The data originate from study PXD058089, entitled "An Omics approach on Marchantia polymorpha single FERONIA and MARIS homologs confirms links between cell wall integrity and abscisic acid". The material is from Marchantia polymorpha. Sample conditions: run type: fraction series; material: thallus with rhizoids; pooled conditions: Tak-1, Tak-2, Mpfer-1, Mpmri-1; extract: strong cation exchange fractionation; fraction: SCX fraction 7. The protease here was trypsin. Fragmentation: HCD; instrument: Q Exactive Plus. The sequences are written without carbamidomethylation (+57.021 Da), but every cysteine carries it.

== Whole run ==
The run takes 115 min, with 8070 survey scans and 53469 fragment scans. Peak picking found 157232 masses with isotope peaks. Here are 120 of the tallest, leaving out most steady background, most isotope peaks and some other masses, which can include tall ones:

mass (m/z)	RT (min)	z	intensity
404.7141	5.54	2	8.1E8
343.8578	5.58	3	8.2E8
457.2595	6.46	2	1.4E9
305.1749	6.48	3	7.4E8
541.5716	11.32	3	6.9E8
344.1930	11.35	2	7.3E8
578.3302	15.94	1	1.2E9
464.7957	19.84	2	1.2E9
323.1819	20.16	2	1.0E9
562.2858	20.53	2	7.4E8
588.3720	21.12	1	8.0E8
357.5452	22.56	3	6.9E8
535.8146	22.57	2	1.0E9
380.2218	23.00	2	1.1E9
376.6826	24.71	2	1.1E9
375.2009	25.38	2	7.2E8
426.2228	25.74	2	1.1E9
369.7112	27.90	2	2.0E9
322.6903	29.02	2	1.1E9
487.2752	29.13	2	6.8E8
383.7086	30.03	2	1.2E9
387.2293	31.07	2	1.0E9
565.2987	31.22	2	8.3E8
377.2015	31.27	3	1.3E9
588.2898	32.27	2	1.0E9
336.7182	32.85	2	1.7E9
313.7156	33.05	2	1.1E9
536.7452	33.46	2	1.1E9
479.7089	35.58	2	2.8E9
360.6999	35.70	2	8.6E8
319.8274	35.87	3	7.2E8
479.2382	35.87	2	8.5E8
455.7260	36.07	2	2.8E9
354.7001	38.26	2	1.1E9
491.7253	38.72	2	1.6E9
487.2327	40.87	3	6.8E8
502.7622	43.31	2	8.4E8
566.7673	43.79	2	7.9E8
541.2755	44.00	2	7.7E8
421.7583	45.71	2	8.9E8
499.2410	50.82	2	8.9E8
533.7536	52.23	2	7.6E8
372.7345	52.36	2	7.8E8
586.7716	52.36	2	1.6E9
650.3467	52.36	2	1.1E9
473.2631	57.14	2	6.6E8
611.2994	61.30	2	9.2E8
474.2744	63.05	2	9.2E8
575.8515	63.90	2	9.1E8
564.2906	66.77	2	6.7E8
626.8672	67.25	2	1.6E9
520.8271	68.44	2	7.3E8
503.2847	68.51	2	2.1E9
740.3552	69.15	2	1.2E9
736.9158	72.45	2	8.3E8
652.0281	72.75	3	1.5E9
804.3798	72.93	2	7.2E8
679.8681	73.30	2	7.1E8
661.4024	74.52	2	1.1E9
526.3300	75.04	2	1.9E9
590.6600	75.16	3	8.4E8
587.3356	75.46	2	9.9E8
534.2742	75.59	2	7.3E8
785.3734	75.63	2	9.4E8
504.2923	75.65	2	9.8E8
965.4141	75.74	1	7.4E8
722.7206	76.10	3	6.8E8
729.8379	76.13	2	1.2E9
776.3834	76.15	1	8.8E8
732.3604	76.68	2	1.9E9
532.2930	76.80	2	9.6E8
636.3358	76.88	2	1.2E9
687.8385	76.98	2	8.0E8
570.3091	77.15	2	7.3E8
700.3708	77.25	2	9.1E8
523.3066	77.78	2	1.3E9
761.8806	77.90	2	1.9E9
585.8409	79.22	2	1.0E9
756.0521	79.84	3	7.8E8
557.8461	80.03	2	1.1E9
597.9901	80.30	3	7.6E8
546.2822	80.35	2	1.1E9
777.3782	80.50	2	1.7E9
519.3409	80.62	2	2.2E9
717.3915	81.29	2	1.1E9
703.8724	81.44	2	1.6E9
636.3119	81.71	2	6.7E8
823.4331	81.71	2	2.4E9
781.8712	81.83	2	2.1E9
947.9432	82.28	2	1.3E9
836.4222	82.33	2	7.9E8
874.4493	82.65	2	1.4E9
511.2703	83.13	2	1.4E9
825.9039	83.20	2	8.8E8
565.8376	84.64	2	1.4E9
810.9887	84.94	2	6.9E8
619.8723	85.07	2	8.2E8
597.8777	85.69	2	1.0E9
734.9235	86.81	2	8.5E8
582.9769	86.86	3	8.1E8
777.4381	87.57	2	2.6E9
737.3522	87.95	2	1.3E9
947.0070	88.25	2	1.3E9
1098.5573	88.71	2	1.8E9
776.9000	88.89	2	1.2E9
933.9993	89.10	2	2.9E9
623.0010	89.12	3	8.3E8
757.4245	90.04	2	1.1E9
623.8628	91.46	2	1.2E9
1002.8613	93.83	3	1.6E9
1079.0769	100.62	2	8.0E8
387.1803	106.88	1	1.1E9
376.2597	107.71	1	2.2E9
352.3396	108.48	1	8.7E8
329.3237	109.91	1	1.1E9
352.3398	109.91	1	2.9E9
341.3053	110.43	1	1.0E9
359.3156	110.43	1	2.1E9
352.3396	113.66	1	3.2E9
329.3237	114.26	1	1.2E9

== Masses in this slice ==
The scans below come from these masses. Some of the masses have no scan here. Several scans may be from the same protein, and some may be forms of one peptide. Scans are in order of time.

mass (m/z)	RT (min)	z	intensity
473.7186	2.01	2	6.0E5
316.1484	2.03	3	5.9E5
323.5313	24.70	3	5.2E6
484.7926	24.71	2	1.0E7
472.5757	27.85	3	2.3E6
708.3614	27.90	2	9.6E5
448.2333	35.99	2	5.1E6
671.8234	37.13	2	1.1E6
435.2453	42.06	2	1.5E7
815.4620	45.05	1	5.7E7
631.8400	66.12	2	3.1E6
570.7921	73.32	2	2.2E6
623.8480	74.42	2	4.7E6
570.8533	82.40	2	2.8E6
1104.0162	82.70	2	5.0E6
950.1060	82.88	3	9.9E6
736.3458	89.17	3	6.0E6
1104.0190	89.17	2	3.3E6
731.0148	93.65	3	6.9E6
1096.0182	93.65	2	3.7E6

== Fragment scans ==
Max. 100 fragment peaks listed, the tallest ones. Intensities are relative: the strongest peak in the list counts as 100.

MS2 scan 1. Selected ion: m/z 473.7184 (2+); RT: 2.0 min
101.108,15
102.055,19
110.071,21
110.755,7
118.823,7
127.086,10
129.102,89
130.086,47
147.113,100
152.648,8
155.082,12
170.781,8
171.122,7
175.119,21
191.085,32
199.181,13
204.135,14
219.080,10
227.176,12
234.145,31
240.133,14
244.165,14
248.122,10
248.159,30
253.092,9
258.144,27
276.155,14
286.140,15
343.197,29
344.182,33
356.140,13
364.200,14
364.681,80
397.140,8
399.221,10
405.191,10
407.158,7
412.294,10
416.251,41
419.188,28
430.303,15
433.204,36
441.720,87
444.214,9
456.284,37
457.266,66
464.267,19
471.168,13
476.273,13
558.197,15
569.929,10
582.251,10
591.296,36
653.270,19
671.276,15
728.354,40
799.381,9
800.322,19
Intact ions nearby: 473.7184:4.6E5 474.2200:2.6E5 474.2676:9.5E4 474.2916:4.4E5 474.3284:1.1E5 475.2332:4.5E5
Best match: M(ox)AHDSIEK (confidence 99%)
Peak assignments: immonium K at 101.108, immonium E at 102.055, immonium H at 110.071, y1-H2O at 129.102, y1-NH3 at 130.086, y1 at 147.113, b2-CH4SO at 155.082, a2 at 191.085, b2 at 219.080, y2-H2O at 258.144, y2 at 276.155, b3 at 356.140, y6²⁺ at 364.681, prec-CH4SO²⁺ at 441.720, b4 at 471.168, y4 at 476.273, b5 at 558.197, y5 at 591.296, b6-H2O at 653.270, b6 at 671.276, y6 at 728.354, y7 at 799.381, b7 at 800.322

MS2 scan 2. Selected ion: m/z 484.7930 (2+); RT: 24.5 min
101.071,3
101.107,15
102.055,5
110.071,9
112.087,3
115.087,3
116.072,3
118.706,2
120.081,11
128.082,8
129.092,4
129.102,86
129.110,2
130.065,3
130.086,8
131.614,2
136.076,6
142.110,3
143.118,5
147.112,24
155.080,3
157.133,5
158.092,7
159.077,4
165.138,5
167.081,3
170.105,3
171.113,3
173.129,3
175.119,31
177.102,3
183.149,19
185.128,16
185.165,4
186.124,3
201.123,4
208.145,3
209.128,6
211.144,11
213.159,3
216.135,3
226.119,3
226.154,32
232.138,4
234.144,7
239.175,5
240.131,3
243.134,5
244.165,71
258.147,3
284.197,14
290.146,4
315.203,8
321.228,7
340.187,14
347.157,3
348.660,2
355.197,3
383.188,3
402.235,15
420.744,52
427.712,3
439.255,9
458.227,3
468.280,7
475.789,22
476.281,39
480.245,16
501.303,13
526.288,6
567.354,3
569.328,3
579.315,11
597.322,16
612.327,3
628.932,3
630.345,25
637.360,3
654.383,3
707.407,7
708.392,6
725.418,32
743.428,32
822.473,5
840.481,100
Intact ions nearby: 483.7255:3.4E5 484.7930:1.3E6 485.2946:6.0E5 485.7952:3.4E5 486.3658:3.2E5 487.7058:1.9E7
Best match: KPLEVSAPK (confidence 99%)
Peak assignments: a1 at 101.107, immonium E at 102.055, y1-H2O at 129.102, y1-NH3 at 130.086, y1 at 147.112, SA internal at 159.077, PL-CO internal at 183.149, b2-H2O at 208.145, b2-NH3 at 209.128, PL internal at 211.144, b2 at 226.154, LE internal at 243.134, y2 at 244.165, VSA internal at 258.147, y3 at 315.203, b3-H2O at 321.228, PLE internal at 340.187, VSAP internal at 355.197, y4 at 402.235, y8²⁺ at 420.744, PLEV internal at 439.255, b4 at 468.280, prec-H2O²⁺ at 475.789, prec-NH3²⁺ at 476.281, y5 at 501.303, PLEVS internal at 526.288, b5 at 567.354, PLEVSA internal at 597.322, y6 at 630.345, b6-NH3 at 637.360, b6 at 654.383, b7-H2O at 707.407, b7-NH3 at 708.392, b7 at 725.418, y7 at 743.428, b8 at 822.473, y8 at 840.481

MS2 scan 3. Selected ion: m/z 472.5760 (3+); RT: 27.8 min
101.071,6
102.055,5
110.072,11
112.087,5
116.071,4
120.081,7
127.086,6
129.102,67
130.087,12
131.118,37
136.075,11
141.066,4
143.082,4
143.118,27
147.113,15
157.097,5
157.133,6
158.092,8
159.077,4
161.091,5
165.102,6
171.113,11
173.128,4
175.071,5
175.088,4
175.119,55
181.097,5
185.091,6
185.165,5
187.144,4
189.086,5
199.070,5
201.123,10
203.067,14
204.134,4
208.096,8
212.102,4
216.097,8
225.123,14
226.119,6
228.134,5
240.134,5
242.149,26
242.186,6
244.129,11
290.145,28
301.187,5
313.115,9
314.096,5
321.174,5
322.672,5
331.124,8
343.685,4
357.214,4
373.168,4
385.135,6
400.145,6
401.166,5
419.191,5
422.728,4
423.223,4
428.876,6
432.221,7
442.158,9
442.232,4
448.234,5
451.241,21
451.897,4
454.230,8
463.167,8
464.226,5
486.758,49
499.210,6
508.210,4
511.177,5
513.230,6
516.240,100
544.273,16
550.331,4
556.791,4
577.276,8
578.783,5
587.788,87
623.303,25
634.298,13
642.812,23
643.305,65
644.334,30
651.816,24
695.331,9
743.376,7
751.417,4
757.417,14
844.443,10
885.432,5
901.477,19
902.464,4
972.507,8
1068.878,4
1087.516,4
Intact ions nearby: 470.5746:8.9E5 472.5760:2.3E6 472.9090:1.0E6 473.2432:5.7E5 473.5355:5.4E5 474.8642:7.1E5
Best match: IQSDAGSLKPEDR (confidence 99%)
Peak assignments: immonium Q at 101.071, immonium E at 102.055, immonium R-NH3 at 112.087, y1-NH3 at 158.092, SL-CO internal at 173.128, SD-CO internal at 175.071, y1 at 175.119, SL internal at 201.123, SD internal at 203.067, QS internal at 216.097, b2-NH3 at 225.123, b2 at 242.149, LK internal at 242.186, y2 at 290.145, a3 at 301.187, QSD-H2O internal at 313.115, y5²⁺ at 322.672, QSD internal at 331.124, y3 at 419.191, y7²⁺ at 422.728, b9-NH3²⁺ at 442.232, y8²⁺ at 451.241, y9²⁺ at 486.758, y4-NH3 at 499.210, y4 at 516.240, y10²⁺ at 544.273, y11-H2O²⁺ at 578.783, y11²⁺ at 587.788, y12-H2O²⁺ at 642.812, y12-NH3²⁺ at 643.305, y5 at 644.334, y12²⁺ at 651.816, y6 at 757.417, y7 at 844.443, y8 at 901.477, y9 at 972.507

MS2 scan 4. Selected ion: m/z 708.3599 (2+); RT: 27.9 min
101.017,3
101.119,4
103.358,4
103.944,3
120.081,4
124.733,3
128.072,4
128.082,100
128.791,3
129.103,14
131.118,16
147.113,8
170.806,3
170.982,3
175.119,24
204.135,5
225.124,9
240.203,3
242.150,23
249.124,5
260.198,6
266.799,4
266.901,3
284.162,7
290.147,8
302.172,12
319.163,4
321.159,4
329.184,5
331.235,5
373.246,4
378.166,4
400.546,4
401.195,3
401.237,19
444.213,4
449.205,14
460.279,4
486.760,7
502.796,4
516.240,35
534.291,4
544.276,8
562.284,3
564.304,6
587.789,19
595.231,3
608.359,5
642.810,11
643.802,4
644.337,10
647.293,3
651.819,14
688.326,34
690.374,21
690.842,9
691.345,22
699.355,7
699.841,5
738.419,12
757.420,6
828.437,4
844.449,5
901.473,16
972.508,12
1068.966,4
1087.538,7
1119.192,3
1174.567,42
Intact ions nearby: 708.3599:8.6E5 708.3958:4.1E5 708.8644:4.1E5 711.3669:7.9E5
Same neutral mass as scan 3, at another charge and at about the same time. The peaks in common include that scan's y6, y7, y8, y9, y9²⁺, y10²⁺, y11²⁺ and y12²⁺.
Best match: IQSDAGSLKPEDR (confidence 99%)
Peak assignments: y1 at 175.119, b2-NH3 at 225.124, b2 at 242.150, y2 at 290.147, b3 at 329.184, b4 at 444.213, y9²⁺ at 486.760, y4 at 516.240, y10²⁺ at 544.276, y11²⁺ at 587.789, y12-H2O²⁺ at 642.810, y5 at 644.337, y12²⁺ at 651.819, prec-H2O²⁺ at 699.355, prec-NH3²⁺ at 699.841, y6 at 757.420, y7 at 844.449, y8 at 901.473, y9 at 972.508, y10 at 1087.538, y11 at 1174.567

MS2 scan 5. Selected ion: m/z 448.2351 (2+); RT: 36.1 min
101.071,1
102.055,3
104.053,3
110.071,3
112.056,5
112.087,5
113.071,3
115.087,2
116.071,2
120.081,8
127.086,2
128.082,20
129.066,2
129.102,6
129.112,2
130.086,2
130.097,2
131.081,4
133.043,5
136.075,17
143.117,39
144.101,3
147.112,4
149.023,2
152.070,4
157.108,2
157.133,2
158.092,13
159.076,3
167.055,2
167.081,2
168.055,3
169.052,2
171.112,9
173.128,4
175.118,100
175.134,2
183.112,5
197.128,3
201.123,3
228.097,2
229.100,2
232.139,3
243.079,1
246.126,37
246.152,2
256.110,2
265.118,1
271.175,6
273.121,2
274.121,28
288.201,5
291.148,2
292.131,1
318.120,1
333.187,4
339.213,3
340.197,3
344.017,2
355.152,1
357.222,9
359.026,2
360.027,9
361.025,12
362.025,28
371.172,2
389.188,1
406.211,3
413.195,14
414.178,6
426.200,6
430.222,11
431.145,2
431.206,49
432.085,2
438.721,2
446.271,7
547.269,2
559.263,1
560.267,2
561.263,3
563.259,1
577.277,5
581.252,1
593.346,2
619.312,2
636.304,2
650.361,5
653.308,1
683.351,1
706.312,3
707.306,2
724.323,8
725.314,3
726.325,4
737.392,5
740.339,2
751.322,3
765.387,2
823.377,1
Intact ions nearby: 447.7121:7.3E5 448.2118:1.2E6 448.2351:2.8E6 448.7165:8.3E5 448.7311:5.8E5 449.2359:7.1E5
Best match: ASSGFLSAR (confidence 99%)
Peak assignments: immonium R-NH3 at 112.087, immonium F at 120.081, immonium R at 129.112, a2 at 131.081, y1-H2O at 157.108, y1-NH3 at 158.092, b2 at 159.076, y1 at 175.118, b3-H2O at 228.097, y2 at 246.152, SGF internal at 292.131, y3 at 333.187, y4 at 446.271, y6 at 650.361, y7 at 737.392

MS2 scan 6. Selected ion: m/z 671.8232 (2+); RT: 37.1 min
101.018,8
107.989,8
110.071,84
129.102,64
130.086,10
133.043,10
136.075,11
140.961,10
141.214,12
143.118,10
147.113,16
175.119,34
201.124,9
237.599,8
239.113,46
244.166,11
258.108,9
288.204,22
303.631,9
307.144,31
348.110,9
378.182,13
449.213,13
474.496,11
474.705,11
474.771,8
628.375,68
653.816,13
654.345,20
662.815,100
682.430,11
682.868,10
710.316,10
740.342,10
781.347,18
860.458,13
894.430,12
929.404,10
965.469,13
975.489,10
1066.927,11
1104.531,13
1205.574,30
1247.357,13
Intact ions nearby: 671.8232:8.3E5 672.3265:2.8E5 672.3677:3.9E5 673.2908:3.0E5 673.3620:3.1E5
Best match: HTEDGGLALAACK (confidence 99%)
Peak assignments: immonium H at 110.071, y1-H2O at 129.102, y1-NH3 at 130.086, immonium C(cam) at 133.043, y1 at 147.113, b2 at 239.113, y2 at 307.144, y3 at 378.182, y4 at 449.213, prec-H2O²⁺ at 662.815, b7 at 710.316, b8 at 781.347, y9 at 860.458, b9 at 894.430, b10 at 965.469, y10 at 975.489, y11 at 1104.531, y12 at 1205.574

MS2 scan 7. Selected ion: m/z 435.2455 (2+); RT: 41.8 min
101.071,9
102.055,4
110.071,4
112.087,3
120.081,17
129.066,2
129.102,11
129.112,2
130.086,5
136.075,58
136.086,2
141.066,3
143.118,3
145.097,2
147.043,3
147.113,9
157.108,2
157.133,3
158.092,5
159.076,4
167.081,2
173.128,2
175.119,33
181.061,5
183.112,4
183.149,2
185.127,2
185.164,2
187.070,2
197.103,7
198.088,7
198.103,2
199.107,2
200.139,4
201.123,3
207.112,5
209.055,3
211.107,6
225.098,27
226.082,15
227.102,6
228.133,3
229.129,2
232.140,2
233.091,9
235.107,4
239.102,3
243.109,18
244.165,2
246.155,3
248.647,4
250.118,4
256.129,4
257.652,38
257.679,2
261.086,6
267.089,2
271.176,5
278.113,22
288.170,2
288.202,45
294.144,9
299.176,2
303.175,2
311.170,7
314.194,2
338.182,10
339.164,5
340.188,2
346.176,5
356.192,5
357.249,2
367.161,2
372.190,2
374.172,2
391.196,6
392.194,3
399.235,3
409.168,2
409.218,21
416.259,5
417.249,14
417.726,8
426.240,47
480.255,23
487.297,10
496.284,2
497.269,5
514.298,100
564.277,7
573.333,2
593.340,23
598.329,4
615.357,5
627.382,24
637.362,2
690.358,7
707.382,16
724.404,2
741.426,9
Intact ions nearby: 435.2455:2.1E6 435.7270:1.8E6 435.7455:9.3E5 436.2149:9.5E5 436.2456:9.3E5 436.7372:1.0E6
Best match: QNLPEIR (confidence 99%)
Peak assignments: a1 at 101.071, immonium E at 102.055, immonium R-NH3 at 112.087, immonium R at 129.112, y1-H2O at 157.108, y1-NH3 at 158.092, y1 at 175.119, PE-CO internal at 199.107, NL-CO internal at 200.139, b2-H2O at 225.098, b2-NH3 at 226.082, PE internal at 227.102, NL internal at 228.133, b2 at 243.109, y4-H2O²⁺ at 248.647, y4²⁺ at 257.652, y2-NH3 at 271.176, y2 at 288.202, y5²⁺ at 314.194, b3-H2O at 338.182, b3-NH3 at 339.164, LPE internal at 340.188, b3 at 356.192, y3-H2O at 399.235, y3 at 417.249, prec-H2O²⁺ at 426.240, y4-H2O at 496.284, y4-NH3 at 497.269, y4 at 514.298, b5-H2O at 564.277, y5 at 627.382, y6-NH3 at 724.404, y6 at 741.426
Apparently also in the isolation window: YNLAYAR/2 at m/z 435.73, with y2 at 246.155, b2 at 278.113, b3 at 391.196, y3 at 409.218, y4 at 480.255, y5 at 593.340, y6 at 707.382

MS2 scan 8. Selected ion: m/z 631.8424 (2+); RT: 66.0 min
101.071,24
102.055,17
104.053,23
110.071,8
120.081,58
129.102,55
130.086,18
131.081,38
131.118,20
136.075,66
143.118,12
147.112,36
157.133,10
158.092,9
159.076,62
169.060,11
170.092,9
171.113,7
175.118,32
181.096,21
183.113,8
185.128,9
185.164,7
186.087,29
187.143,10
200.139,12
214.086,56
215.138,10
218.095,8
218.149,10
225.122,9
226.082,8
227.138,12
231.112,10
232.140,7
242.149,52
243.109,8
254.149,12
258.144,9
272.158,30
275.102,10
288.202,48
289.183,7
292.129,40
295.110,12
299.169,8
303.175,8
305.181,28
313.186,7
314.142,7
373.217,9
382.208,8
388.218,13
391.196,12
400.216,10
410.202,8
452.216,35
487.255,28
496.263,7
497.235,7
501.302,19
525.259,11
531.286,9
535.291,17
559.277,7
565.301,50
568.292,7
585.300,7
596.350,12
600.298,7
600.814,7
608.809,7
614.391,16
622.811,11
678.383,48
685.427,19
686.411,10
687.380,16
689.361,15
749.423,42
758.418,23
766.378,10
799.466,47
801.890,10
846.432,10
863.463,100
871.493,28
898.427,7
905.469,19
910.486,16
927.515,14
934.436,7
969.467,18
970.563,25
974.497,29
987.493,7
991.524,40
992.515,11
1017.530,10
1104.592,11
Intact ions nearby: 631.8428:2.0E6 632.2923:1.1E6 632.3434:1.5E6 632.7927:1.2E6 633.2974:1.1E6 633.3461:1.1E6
Best match: SALQNALLM(ox)SAK (confidence 99%)
Peak assignments: immonium Q at 101.071, immonium M at 104.053, y1-H2O at 129.102, y1-NH3 at 130.086, a2 at 131.081, y1 at 147.112, b2 at 159.076, y2-H2O at 200.139, y2 at 218.149, b3-H2O at 254.149, b3 at 272.158, NAL internal at 299.169, y3 at 305.181, ALQ internal at 313.186, b4-H2O at 382.208, y4-CH4SO at 388.218, b4 at 400.216, y4 at 452.216, y9-H2O²⁺ at 487.255, y9²⁺ at 496.263, b5-NH3 at 497.235, y5-CH4SO at 501.302, y5 at 565.301, b6 at 585.300, y6 at 678.383, y7-CH4SO at 685.427, y7 at 749.423, y8-CH4SO at 799.466, y8-NH3 at 846.432, y8 at 863.463, y9-NH3 at 974.497, y9 at 991.524, y10 at 1104.592

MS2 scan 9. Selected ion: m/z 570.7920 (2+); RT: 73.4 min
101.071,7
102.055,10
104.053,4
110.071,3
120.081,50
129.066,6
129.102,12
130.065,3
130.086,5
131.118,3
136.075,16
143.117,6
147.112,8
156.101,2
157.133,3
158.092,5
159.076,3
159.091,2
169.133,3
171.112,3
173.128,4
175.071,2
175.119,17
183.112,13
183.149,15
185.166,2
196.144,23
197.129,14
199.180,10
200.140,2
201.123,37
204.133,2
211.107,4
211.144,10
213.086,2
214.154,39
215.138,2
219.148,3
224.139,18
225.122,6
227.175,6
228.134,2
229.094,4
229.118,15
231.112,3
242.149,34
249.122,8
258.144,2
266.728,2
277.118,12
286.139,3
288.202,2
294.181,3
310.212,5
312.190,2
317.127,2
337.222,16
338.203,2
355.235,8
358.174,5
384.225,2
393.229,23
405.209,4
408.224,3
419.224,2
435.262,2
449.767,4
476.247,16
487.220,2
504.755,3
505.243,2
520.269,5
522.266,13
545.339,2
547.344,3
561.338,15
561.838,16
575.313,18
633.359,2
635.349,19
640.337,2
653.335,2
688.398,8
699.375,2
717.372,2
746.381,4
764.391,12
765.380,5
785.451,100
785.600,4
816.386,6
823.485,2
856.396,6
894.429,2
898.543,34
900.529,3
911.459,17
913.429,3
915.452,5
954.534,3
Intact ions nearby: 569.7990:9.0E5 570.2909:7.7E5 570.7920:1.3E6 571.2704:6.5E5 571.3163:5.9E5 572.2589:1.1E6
Best match: EVFEINNFK picked at isotope +1 (confidence 99%)
Peak assignments: a1 at 102.055, immonium F at 120.081, y1-H2O at 129.102, y1-NH3 at 130.086, y1 at 147.112, a2 at 201.123, b2-H2O at 211.107, b2 at 229.118, y2 at 294.181, b3-H2O at 358.174, y3 at 408.224, b4-H2O at 487.220, y4-NH3 at 505.243, y4 at 522.266, y5 at 635.349, y6-H2O at 746.381, y6 at 764.391, y7-NH3 at 894.429, y7 at 911.459

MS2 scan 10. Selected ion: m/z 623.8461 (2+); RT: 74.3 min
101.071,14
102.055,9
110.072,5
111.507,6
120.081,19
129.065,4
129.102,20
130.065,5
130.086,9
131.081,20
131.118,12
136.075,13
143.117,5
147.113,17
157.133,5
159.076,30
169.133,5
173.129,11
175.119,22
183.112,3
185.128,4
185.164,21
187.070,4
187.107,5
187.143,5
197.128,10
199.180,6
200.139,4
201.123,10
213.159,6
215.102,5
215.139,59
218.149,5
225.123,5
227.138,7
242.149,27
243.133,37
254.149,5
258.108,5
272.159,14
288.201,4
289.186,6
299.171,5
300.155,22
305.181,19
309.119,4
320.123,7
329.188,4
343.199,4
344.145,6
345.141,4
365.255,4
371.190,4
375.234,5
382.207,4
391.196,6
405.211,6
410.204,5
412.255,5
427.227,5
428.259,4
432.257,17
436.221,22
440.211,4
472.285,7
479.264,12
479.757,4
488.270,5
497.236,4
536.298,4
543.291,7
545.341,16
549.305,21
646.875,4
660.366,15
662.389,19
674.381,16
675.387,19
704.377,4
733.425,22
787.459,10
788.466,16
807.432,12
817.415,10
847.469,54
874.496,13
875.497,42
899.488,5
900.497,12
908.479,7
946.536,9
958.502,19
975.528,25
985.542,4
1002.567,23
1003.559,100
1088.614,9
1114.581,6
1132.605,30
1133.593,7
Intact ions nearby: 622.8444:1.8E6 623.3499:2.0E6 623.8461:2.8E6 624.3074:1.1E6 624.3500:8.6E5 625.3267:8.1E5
Compared with scan 8, this peptide measures about 15.99 Da lighter. Shared peaks include scan 8's b2, b3, y1, y2 and y3. Shifted by that mass: scan 8's y4 to 436.221, y5 to 549.305, y6 to 662.389, y7 to 733.425, y8 to 847.469.
Best match: SALQNALLMSAK (confidence 99%)
Peak assignments: immonium Q at 101.071, y1-H2O at 129.102, y1-NH3 at 130.086, a2 at 131.081, y1 at 147.113, b2 at 159.076, y2-H2O at 200.139, y2-NH3 at 201.123, y2 at 218.149, b3-H2O at 254.149, b3 at 272.159, NAL internal at 299.171, y3 at 305.181, b4-H2O at 382.207, NALL internal at 412.255, ALQN internal at 427.227, y4 at 436.221, y9-H2O²⁺ at 479.264, y9-NH3²⁺ at 479.757, y9²⁺ at 488.270, b5-NH3 at 497.236, y10-NH3²⁺ at 536.298, y5 at 549.305, y6 at 662.389, y7 at 733.425, y8 at 847.469, y9-NH3 at 958.502, y9 at 975.528, y10 at 1088.614

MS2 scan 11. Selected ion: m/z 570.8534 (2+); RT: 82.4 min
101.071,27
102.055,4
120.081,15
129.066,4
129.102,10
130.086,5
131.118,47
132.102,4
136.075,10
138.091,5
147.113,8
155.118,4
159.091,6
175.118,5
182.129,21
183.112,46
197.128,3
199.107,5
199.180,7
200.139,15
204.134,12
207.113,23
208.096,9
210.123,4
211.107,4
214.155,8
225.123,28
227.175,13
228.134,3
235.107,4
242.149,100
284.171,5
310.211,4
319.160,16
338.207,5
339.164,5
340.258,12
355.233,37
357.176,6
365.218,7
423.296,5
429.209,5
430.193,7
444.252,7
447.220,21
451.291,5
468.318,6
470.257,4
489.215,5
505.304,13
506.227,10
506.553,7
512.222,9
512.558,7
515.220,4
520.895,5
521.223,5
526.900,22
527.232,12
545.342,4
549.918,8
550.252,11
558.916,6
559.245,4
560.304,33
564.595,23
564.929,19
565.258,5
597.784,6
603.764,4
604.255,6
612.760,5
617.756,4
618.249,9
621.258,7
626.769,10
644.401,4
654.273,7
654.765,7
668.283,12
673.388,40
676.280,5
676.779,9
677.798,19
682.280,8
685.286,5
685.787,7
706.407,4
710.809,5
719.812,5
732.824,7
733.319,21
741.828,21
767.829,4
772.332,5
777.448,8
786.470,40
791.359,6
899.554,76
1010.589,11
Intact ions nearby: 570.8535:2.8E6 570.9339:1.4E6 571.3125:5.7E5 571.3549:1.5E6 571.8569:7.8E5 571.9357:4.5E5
Best match: LQLLLLQDGK (confidence 99%)
Peak assignments: immonium Q at 101.071, y1-H2O at 129.102, y1-NH3 at 130.086, y1 at 147.113, y2 at 204.134, a2 at 214.155, b2-NH3 at 225.123, b2 at 242.149, y3 at 319.160, b3-NH3 at 338.207, LLL internal at 340.258, b3 at 355.233, LQD internal at 357.176, y4-H2O at 429.209, y4-NH3 at 430.193, y4 at 447.220, b4-NH3 at 451.291, b4 at 468.318, LLQD internal at 470.257, y9-H2O²⁺ at 505.304, y5 at 560.304, y6 at 673.388, y7 at 786.470, y8 at 899.554, y9-NH3 at 1010.589

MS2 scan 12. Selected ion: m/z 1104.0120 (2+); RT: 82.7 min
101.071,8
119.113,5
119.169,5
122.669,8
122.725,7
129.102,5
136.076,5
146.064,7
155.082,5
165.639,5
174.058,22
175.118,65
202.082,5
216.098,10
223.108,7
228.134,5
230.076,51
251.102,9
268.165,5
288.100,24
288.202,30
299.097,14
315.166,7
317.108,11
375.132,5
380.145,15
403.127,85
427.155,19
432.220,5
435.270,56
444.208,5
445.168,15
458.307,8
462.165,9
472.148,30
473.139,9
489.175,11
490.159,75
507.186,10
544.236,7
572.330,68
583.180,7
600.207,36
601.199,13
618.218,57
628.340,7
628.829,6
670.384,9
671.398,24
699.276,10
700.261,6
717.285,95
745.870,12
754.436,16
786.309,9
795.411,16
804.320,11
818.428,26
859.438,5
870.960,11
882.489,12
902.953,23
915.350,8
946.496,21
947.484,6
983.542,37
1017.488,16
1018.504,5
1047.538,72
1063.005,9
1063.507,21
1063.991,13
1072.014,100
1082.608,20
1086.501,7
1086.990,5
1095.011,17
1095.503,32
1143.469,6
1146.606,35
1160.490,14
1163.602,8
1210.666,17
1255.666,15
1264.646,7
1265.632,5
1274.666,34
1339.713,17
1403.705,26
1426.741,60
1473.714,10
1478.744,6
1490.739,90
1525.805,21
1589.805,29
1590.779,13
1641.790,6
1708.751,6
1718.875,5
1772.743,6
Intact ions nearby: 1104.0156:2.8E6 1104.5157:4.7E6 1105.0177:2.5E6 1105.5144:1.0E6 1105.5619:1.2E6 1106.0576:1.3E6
Best match: (ac)-MNDSQVSEQVTQM(ox)VHFIR (confidence 99%)
Peak assignments: immonium Q at 101.071, a1 at 146.064, b1 at 174.058, y1 at 175.118, ND-CO internal at 202.082, SQ internal at 216.098, QV internal at 228.134, ND internal at 230.076, b2 at 288.100, y2 at 288.202, NDS-H2O internal at 299.097, SQV internal at 315.166, NDS internal at 317.108, a3 at 375.132, b3 at 403.127, y3 at 435.270, QVSE internal at 444.208, NDSQ internal at 445.168, a4 at 462.165, b4-H2O at 472.148, b4 at 490.159, y4 at 572.330, b5-H2O at 600.207, b5 at 618.218, y10-H2O²⁺ at 628.829, y5 at 671.398, b6-H2O at 699.276, b6-NH3 at 700.261, b6 at 717.285, y12²⁺ at 745.870, y6-CH4SO at 754.436, b7-H2O at 786.309, y13²⁺ at 795.411, b7 at 804.320, y6 at 818.428, y14²⁺ at 859.438, y7-CH4SO at 882.489, y15²⁺ at 902.953, b8-H2O at 915.350, y7 at 946.496, y8-CH4SO at 983.542, y17²⁺ at 1017.488, y8 at 1047.538, prec-CH4SO²⁺ at 1072.014, y9-CH4SO at 1082.608, prec-H2O²⁺ at 1095.011, prec-NH3²⁺ at 1095.503, b10-NH3 at 1143.469, y9 at 1146.606, b10 at 1160.490, y10-CH4SO at 1210.666, y10 at 1274.666, y11-CH4SO at 1339.713, y11 at 1403.705, y12-CH4SO at 1426.741, y12-NH3 at 1473.714, y12 at 1490.739, y13-CH4SO at 1525.805, y13 at 1589.805, b15-CH4SO at 1708.751, b15 at 1772.743

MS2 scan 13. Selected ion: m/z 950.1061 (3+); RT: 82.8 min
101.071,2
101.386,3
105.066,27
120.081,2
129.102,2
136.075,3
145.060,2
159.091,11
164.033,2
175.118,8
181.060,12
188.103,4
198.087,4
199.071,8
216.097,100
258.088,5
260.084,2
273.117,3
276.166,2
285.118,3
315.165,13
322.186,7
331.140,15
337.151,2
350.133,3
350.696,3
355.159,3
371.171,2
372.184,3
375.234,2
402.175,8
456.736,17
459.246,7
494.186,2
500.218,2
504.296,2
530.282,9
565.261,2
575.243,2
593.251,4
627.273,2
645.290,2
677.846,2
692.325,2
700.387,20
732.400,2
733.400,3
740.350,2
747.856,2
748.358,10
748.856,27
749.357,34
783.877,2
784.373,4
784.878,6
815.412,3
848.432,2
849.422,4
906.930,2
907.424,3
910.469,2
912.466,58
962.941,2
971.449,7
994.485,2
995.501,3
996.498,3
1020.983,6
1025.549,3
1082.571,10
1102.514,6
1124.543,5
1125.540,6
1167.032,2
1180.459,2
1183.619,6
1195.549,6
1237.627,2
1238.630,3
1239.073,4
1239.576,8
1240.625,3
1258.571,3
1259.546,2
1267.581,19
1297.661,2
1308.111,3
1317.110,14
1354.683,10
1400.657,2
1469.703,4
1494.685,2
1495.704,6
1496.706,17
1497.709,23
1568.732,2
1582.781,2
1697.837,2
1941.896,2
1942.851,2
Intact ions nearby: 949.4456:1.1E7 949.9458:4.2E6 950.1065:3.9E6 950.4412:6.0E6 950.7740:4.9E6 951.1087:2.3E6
Best match: SQVGSGEYVEDDLDGNTGLPDGLAHFR (confidence 99%)
Peak assignments: immonium Q at 101.071, immonium F at 120.081, immonium Y at 136.075, GS internal at 145.060, y1 at 175.118, a2 at 188.103, b2-H2O at 198.087, b2-NH3 at 199.071, b2 at 216.097, GNT internal at 273.117, b3 at 315.165, y2 at 322.186, GEY internal at 350.133, y6²⁺ at 350.696, b4-NH3 at 355.159, b4 at 372.184, y8²⁺ at 456.736, y3 at 459.246, y4 at 530.282, b7-H2O at 627.273, b7 at 645.290, y13²⁺ at 677.846, y6 at 700.387, y7 at 815.412, y16²⁺ at 849.422, y17²⁺ at 906.930, b9 at 907.424, y8 at 912.466, y18-NH3²⁺ at 962.941, y18²⁺ at 971.449, y19²⁺ at 1020.983, y9 at 1025.549, y10 at 1082.571, y20²⁺ at 1102.514, y21²⁺ at 1167.032, y11 at 1183.619, y22²⁺ at 1195.549, y23²⁺ at 1239.073, y23²⁺ M+1 at 1239.576, y24-H2O²⁺ at 1258.571, y24²⁺ at 1267.581, y12 at 1297.661, y25-H2O²⁺ at 1308.111, y25²⁺ at 1317.110, y13 at 1354.683, y14 at 1469.703, y15 at 1582.781, y16 at 1697.837, y18 at 1941.896

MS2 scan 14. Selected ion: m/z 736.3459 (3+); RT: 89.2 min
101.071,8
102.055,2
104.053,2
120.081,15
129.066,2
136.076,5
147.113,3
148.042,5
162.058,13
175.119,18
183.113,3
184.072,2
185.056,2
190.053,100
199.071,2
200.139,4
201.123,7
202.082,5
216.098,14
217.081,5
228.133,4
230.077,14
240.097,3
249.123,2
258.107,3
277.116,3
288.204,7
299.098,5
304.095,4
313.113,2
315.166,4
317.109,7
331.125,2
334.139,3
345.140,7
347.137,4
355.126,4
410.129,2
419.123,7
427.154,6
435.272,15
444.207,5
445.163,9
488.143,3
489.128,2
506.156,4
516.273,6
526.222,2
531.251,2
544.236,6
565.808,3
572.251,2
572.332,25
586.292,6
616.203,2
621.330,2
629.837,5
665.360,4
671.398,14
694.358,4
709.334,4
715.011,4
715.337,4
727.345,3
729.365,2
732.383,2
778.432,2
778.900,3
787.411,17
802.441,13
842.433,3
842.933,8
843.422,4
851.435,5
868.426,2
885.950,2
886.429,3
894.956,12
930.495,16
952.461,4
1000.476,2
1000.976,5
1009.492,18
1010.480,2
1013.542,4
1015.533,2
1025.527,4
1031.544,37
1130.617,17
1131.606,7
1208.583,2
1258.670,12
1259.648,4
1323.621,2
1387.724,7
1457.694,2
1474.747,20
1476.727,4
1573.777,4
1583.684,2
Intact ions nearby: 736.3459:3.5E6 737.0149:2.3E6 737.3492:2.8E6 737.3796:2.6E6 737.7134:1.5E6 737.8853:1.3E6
Same neutral mass as scan 12, in a different charge state, but 6 min later. A modification may sit on another residue here, which would move the fragments between the two sites. Shared peaks include that scan's y1, y2, y3, y4 and y5.
Best match: (ac)-M(ox)NDSQVSEQVTQMVHFIR (confidence 99%)
Peak assignments: immonium Q at 101.071, immonium E at 102.055, immonium M at 104.053, immonium F at 120.081, a1 at 162.058, y1 at 175.119, VT-H2O internal at 183.113, b1 at 190.053, SE-H2O internal at 199.071, QV-CO internal at 200.139, VT internal at 201.123, ND-CO internal at 202.082, SQ internal at 216.098, SE internal at 217.081, QV internal at 228.133, ND internal at 230.077, b2-CH4SO at 240.097, EQ internal at 258.107, y2 at 288.204, NDS-H2O internal at 299.098, b2 at 304.095, DSQ-H2O internal at 313.113, SQV internal at 315.166, NDS internal at 317.109, DSQ internal at 331.125, SEQ internal at 345.140, b3-CH4SO at 355.126, b3 at 419.123, y3 at 435.272, QVSE internal at 444.207, b4-H2O at 488.143, b4-NH3 at 489.128, b4 at 506.156, y8²⁺ at 516.273, y9²⁺ at 565.808, y4 at 572.332, b5-H2O at 616.203, y10-NH3²⁺ at 621.330, y10²⁺ at 629.837, y5 at 671.398, y11²⁺ at 694.358, prec-CH4SO³⁺ at 715.011, y12-NH3²⁺ at 729.365, y13-NH3²⁺ at 778.900, y13²⁺ at 787.411, y6 at 802.441, y14-H2O²⁺ at 842.433, y14-NH3²⁺ at 842.933, y14²⁺ at 851.435, y15-H2O²⁺ at 885.950, y15²⁺ at 894.956, y7 at 930.495, y16²⁺ at 952.461, y17-H2O²⁺ at 1000.476, y17-NH3²⁺ at 1000.976, y17²⁺ at 1009.492, y8-H2O at 1013.542, y8 at 1031.544, y9 at 1130.617, y10 at 1258.670, y11 at 1387.724, y12 at 1474.747

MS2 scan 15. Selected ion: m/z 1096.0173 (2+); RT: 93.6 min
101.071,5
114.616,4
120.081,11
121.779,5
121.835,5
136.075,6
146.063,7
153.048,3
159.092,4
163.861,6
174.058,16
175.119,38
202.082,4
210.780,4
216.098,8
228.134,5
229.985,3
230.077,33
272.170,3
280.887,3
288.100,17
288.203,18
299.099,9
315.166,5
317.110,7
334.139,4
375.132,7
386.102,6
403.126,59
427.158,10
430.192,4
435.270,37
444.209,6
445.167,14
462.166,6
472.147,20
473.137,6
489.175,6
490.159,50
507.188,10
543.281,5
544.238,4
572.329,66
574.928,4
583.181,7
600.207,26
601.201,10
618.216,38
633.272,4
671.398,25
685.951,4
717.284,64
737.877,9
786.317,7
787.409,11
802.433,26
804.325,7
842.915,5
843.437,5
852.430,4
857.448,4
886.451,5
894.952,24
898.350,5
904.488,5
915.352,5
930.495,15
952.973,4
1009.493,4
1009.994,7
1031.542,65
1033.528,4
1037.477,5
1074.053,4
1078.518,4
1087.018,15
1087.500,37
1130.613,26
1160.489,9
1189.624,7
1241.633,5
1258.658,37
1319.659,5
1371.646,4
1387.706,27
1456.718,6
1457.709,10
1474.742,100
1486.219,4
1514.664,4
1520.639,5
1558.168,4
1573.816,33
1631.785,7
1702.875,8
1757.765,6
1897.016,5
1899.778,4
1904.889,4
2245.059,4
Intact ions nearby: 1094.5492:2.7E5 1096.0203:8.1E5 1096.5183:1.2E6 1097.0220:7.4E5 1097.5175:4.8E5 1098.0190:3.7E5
Relative to scan 12, this peptide measures about 15.99 Da lighter. Recurring here: scan 12's b6, b7, b10, y1, y2, y3, y4 and y5. Shifted by that mass: scan 12's y6 to 802.433, y7 to 930.495, y8 to 1031.542, y9 to 1130.613, y10 to 1258.658.
Best match: (ac)-MNDSQVSEQVTQMVHFIR (confidence 99%)
Peak assignments: immonium Q at 101.071, immonium F at 120.081, a1 at 146.063, b1 at 174.058, y1 at 175.119, ND-CO internal at 202.082, SQ internal at 216.098, QV internal at 228.134, ND internal at 230.077, b2 at 288.100, y2 at 288.203, NDS-H2O internal at 299.099, SQV internal at 315.166, NDS internal at 317.110, a3 at 375.132, b3-NH3 at 386.102, b3 at 403.126, DSQV internal at 430.192, y3 at 435.270, QVSE internal at 444.209, NDSQ internal at 445.167, a4 at 462.166, b4-H2O at 472.147, b4-NH3 at 473.137, b4 at 490.159, y4 at 572.329, b5-H2O at 600.207, b5 at 618.216, y5 at 671.398, b6 at 717.284, y12²⁺ at 737.877, y13²⁺ at 787.409, y6 at 802.433, b7 at 804.325, y15²⁺ at 894.952, b8-H2O at 915.352, y7 at 930.495, y17²⁺ at 1009.493, y17²⁺ M+1 at 1009.994, y8 at 1031.542, prec-H2O²⁺ at 1087.018, prec-NH3²⁺ at 1087.500, y9 at 1130.613, b10 at 1160.489, y10-NH3 at 1241.633, y10 at 1258.658, y11 at 1387.706, y12-H2O at 1456.718, y12-NH3 at 1457.709, y12 at 1474.742, b13 at 1520.639, y13 at 1573.816

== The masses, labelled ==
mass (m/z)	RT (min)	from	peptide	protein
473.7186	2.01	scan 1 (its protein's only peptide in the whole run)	M(ox)AHDSIEK	Fatty acid desaturase domain-containing protein (A0A176WI48) (rests on one peptide)
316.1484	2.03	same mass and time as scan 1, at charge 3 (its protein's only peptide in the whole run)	M(ox)AHDSIEK	Fatty acid desaturase domain-containing protein (A0A176WI48) (rests on one peptide)
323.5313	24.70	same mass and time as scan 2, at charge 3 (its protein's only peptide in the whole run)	KPLEVSAPK	MOB kinase activator-like 1A (A0A176VZN3) (rests on one peptide)
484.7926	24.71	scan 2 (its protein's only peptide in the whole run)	KPLEVSAPK	MOB kinase activator-like 1A (A0A176VZN3) (rests on one peptide)
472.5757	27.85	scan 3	IQSDAGSLKPEDR	Exportin-1/Importin-beta-like domain-containing protein (A0A176W0B0)
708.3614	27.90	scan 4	IQSDAGSLKPEDR	Exportin-1/Importin-beta-like domain-containing protein (A0A176W0B0)
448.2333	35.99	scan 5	ASSGFLSAR	N-alpha-acetyltransferase 35, NatC auxiliary subunit (A0AAF6AL66)
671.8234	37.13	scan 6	HTEDGGLALAACK	Exportin-1/Importin-beta-like domain-containing protein (A0A176W0B0)
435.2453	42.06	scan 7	QNLPEIR	V-type proton ATPase subunit E (A0A176VF51)
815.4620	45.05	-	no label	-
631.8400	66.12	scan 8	SALQNALLM(ox)SAK	Exportin-1/Importin-beta-like domain-containing protein (A0A176W0B0)
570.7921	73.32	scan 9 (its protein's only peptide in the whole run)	EVFEINNFK picked at isotope +1	Fatty acid desaturase domain-containing protein (A0A176WI48) (rests on one peptide)
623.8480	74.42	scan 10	SALQNALLMSAK	Exportin-1/Importin-beta-like domain-containing protein (A0A176W0B0)
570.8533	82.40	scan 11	LQLLLLQDGK	N-alpha-acetyltransferase 35, NatC auxiliary subunit (A0AAF6AL66)
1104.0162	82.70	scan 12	(ac)-MNDSQVSEQVTQM(ox)VHFIR	a variant or close relative of V-type proton ATPase subunit E (A0A176VF51)
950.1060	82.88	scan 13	SQVGSGEYVEDDLDGNTGLPDGLAHFR	Exportin-1/Importin-beta-like domain-containing protein (A0A176W0B0)
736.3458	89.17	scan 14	(ac)-M(ox)NDSQVSEQVTQMVHFIR	a variant or close relative of V-type proton ATPase subunit E (A0A176VF51)
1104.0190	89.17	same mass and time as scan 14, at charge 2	(ac)-M(ox)NDSQVSEQVTQMVHFIR	a variant or close relative of V-type proton ATPase subunit E (A0A176VF51)
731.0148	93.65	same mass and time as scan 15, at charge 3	(ac)-MNDSQVSEQVTQMVHFIR	a variant or close relative of V-type proton ATPase subunit E (A0A176VF51)
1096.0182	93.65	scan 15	(ac)-MNDSQVSEQVTQMVHFIR	a variant or close relative of V-type proton ATPase subunit E (A0A176VF51)

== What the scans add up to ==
- Scans 1 and 9: 2 peptides of Fatty acid desaturase domain-containing protein (AXG93_2278s1000, A0A176WI48). These scans cover residues 130-138 and 397-404 of its 461 residues.
- Scans 3, 4, 6, 8, 10 and 13: 4 peptides of Exportin-1/Importin-beta-like domain-containing protein (AXG93_812s1210, A0A176W0B0). These scans cover residues 71-95, 390-416 and 697-709 of its 1019 residues.
- Scans 5 and 11: 2 peptides of N-alpha-acetyltransferase 35, NatC auxiliary subunit (Mp_1g03680, A0AAF6AL66). These scans cover residues 288-296 and 388-397 of its 753 residues.
- Scans 7, 12, 14 and 15: 2 peptides of V-type proton ATPase subunit E (AXG93_2742s1030, A0A176VF51) or of its close relatives.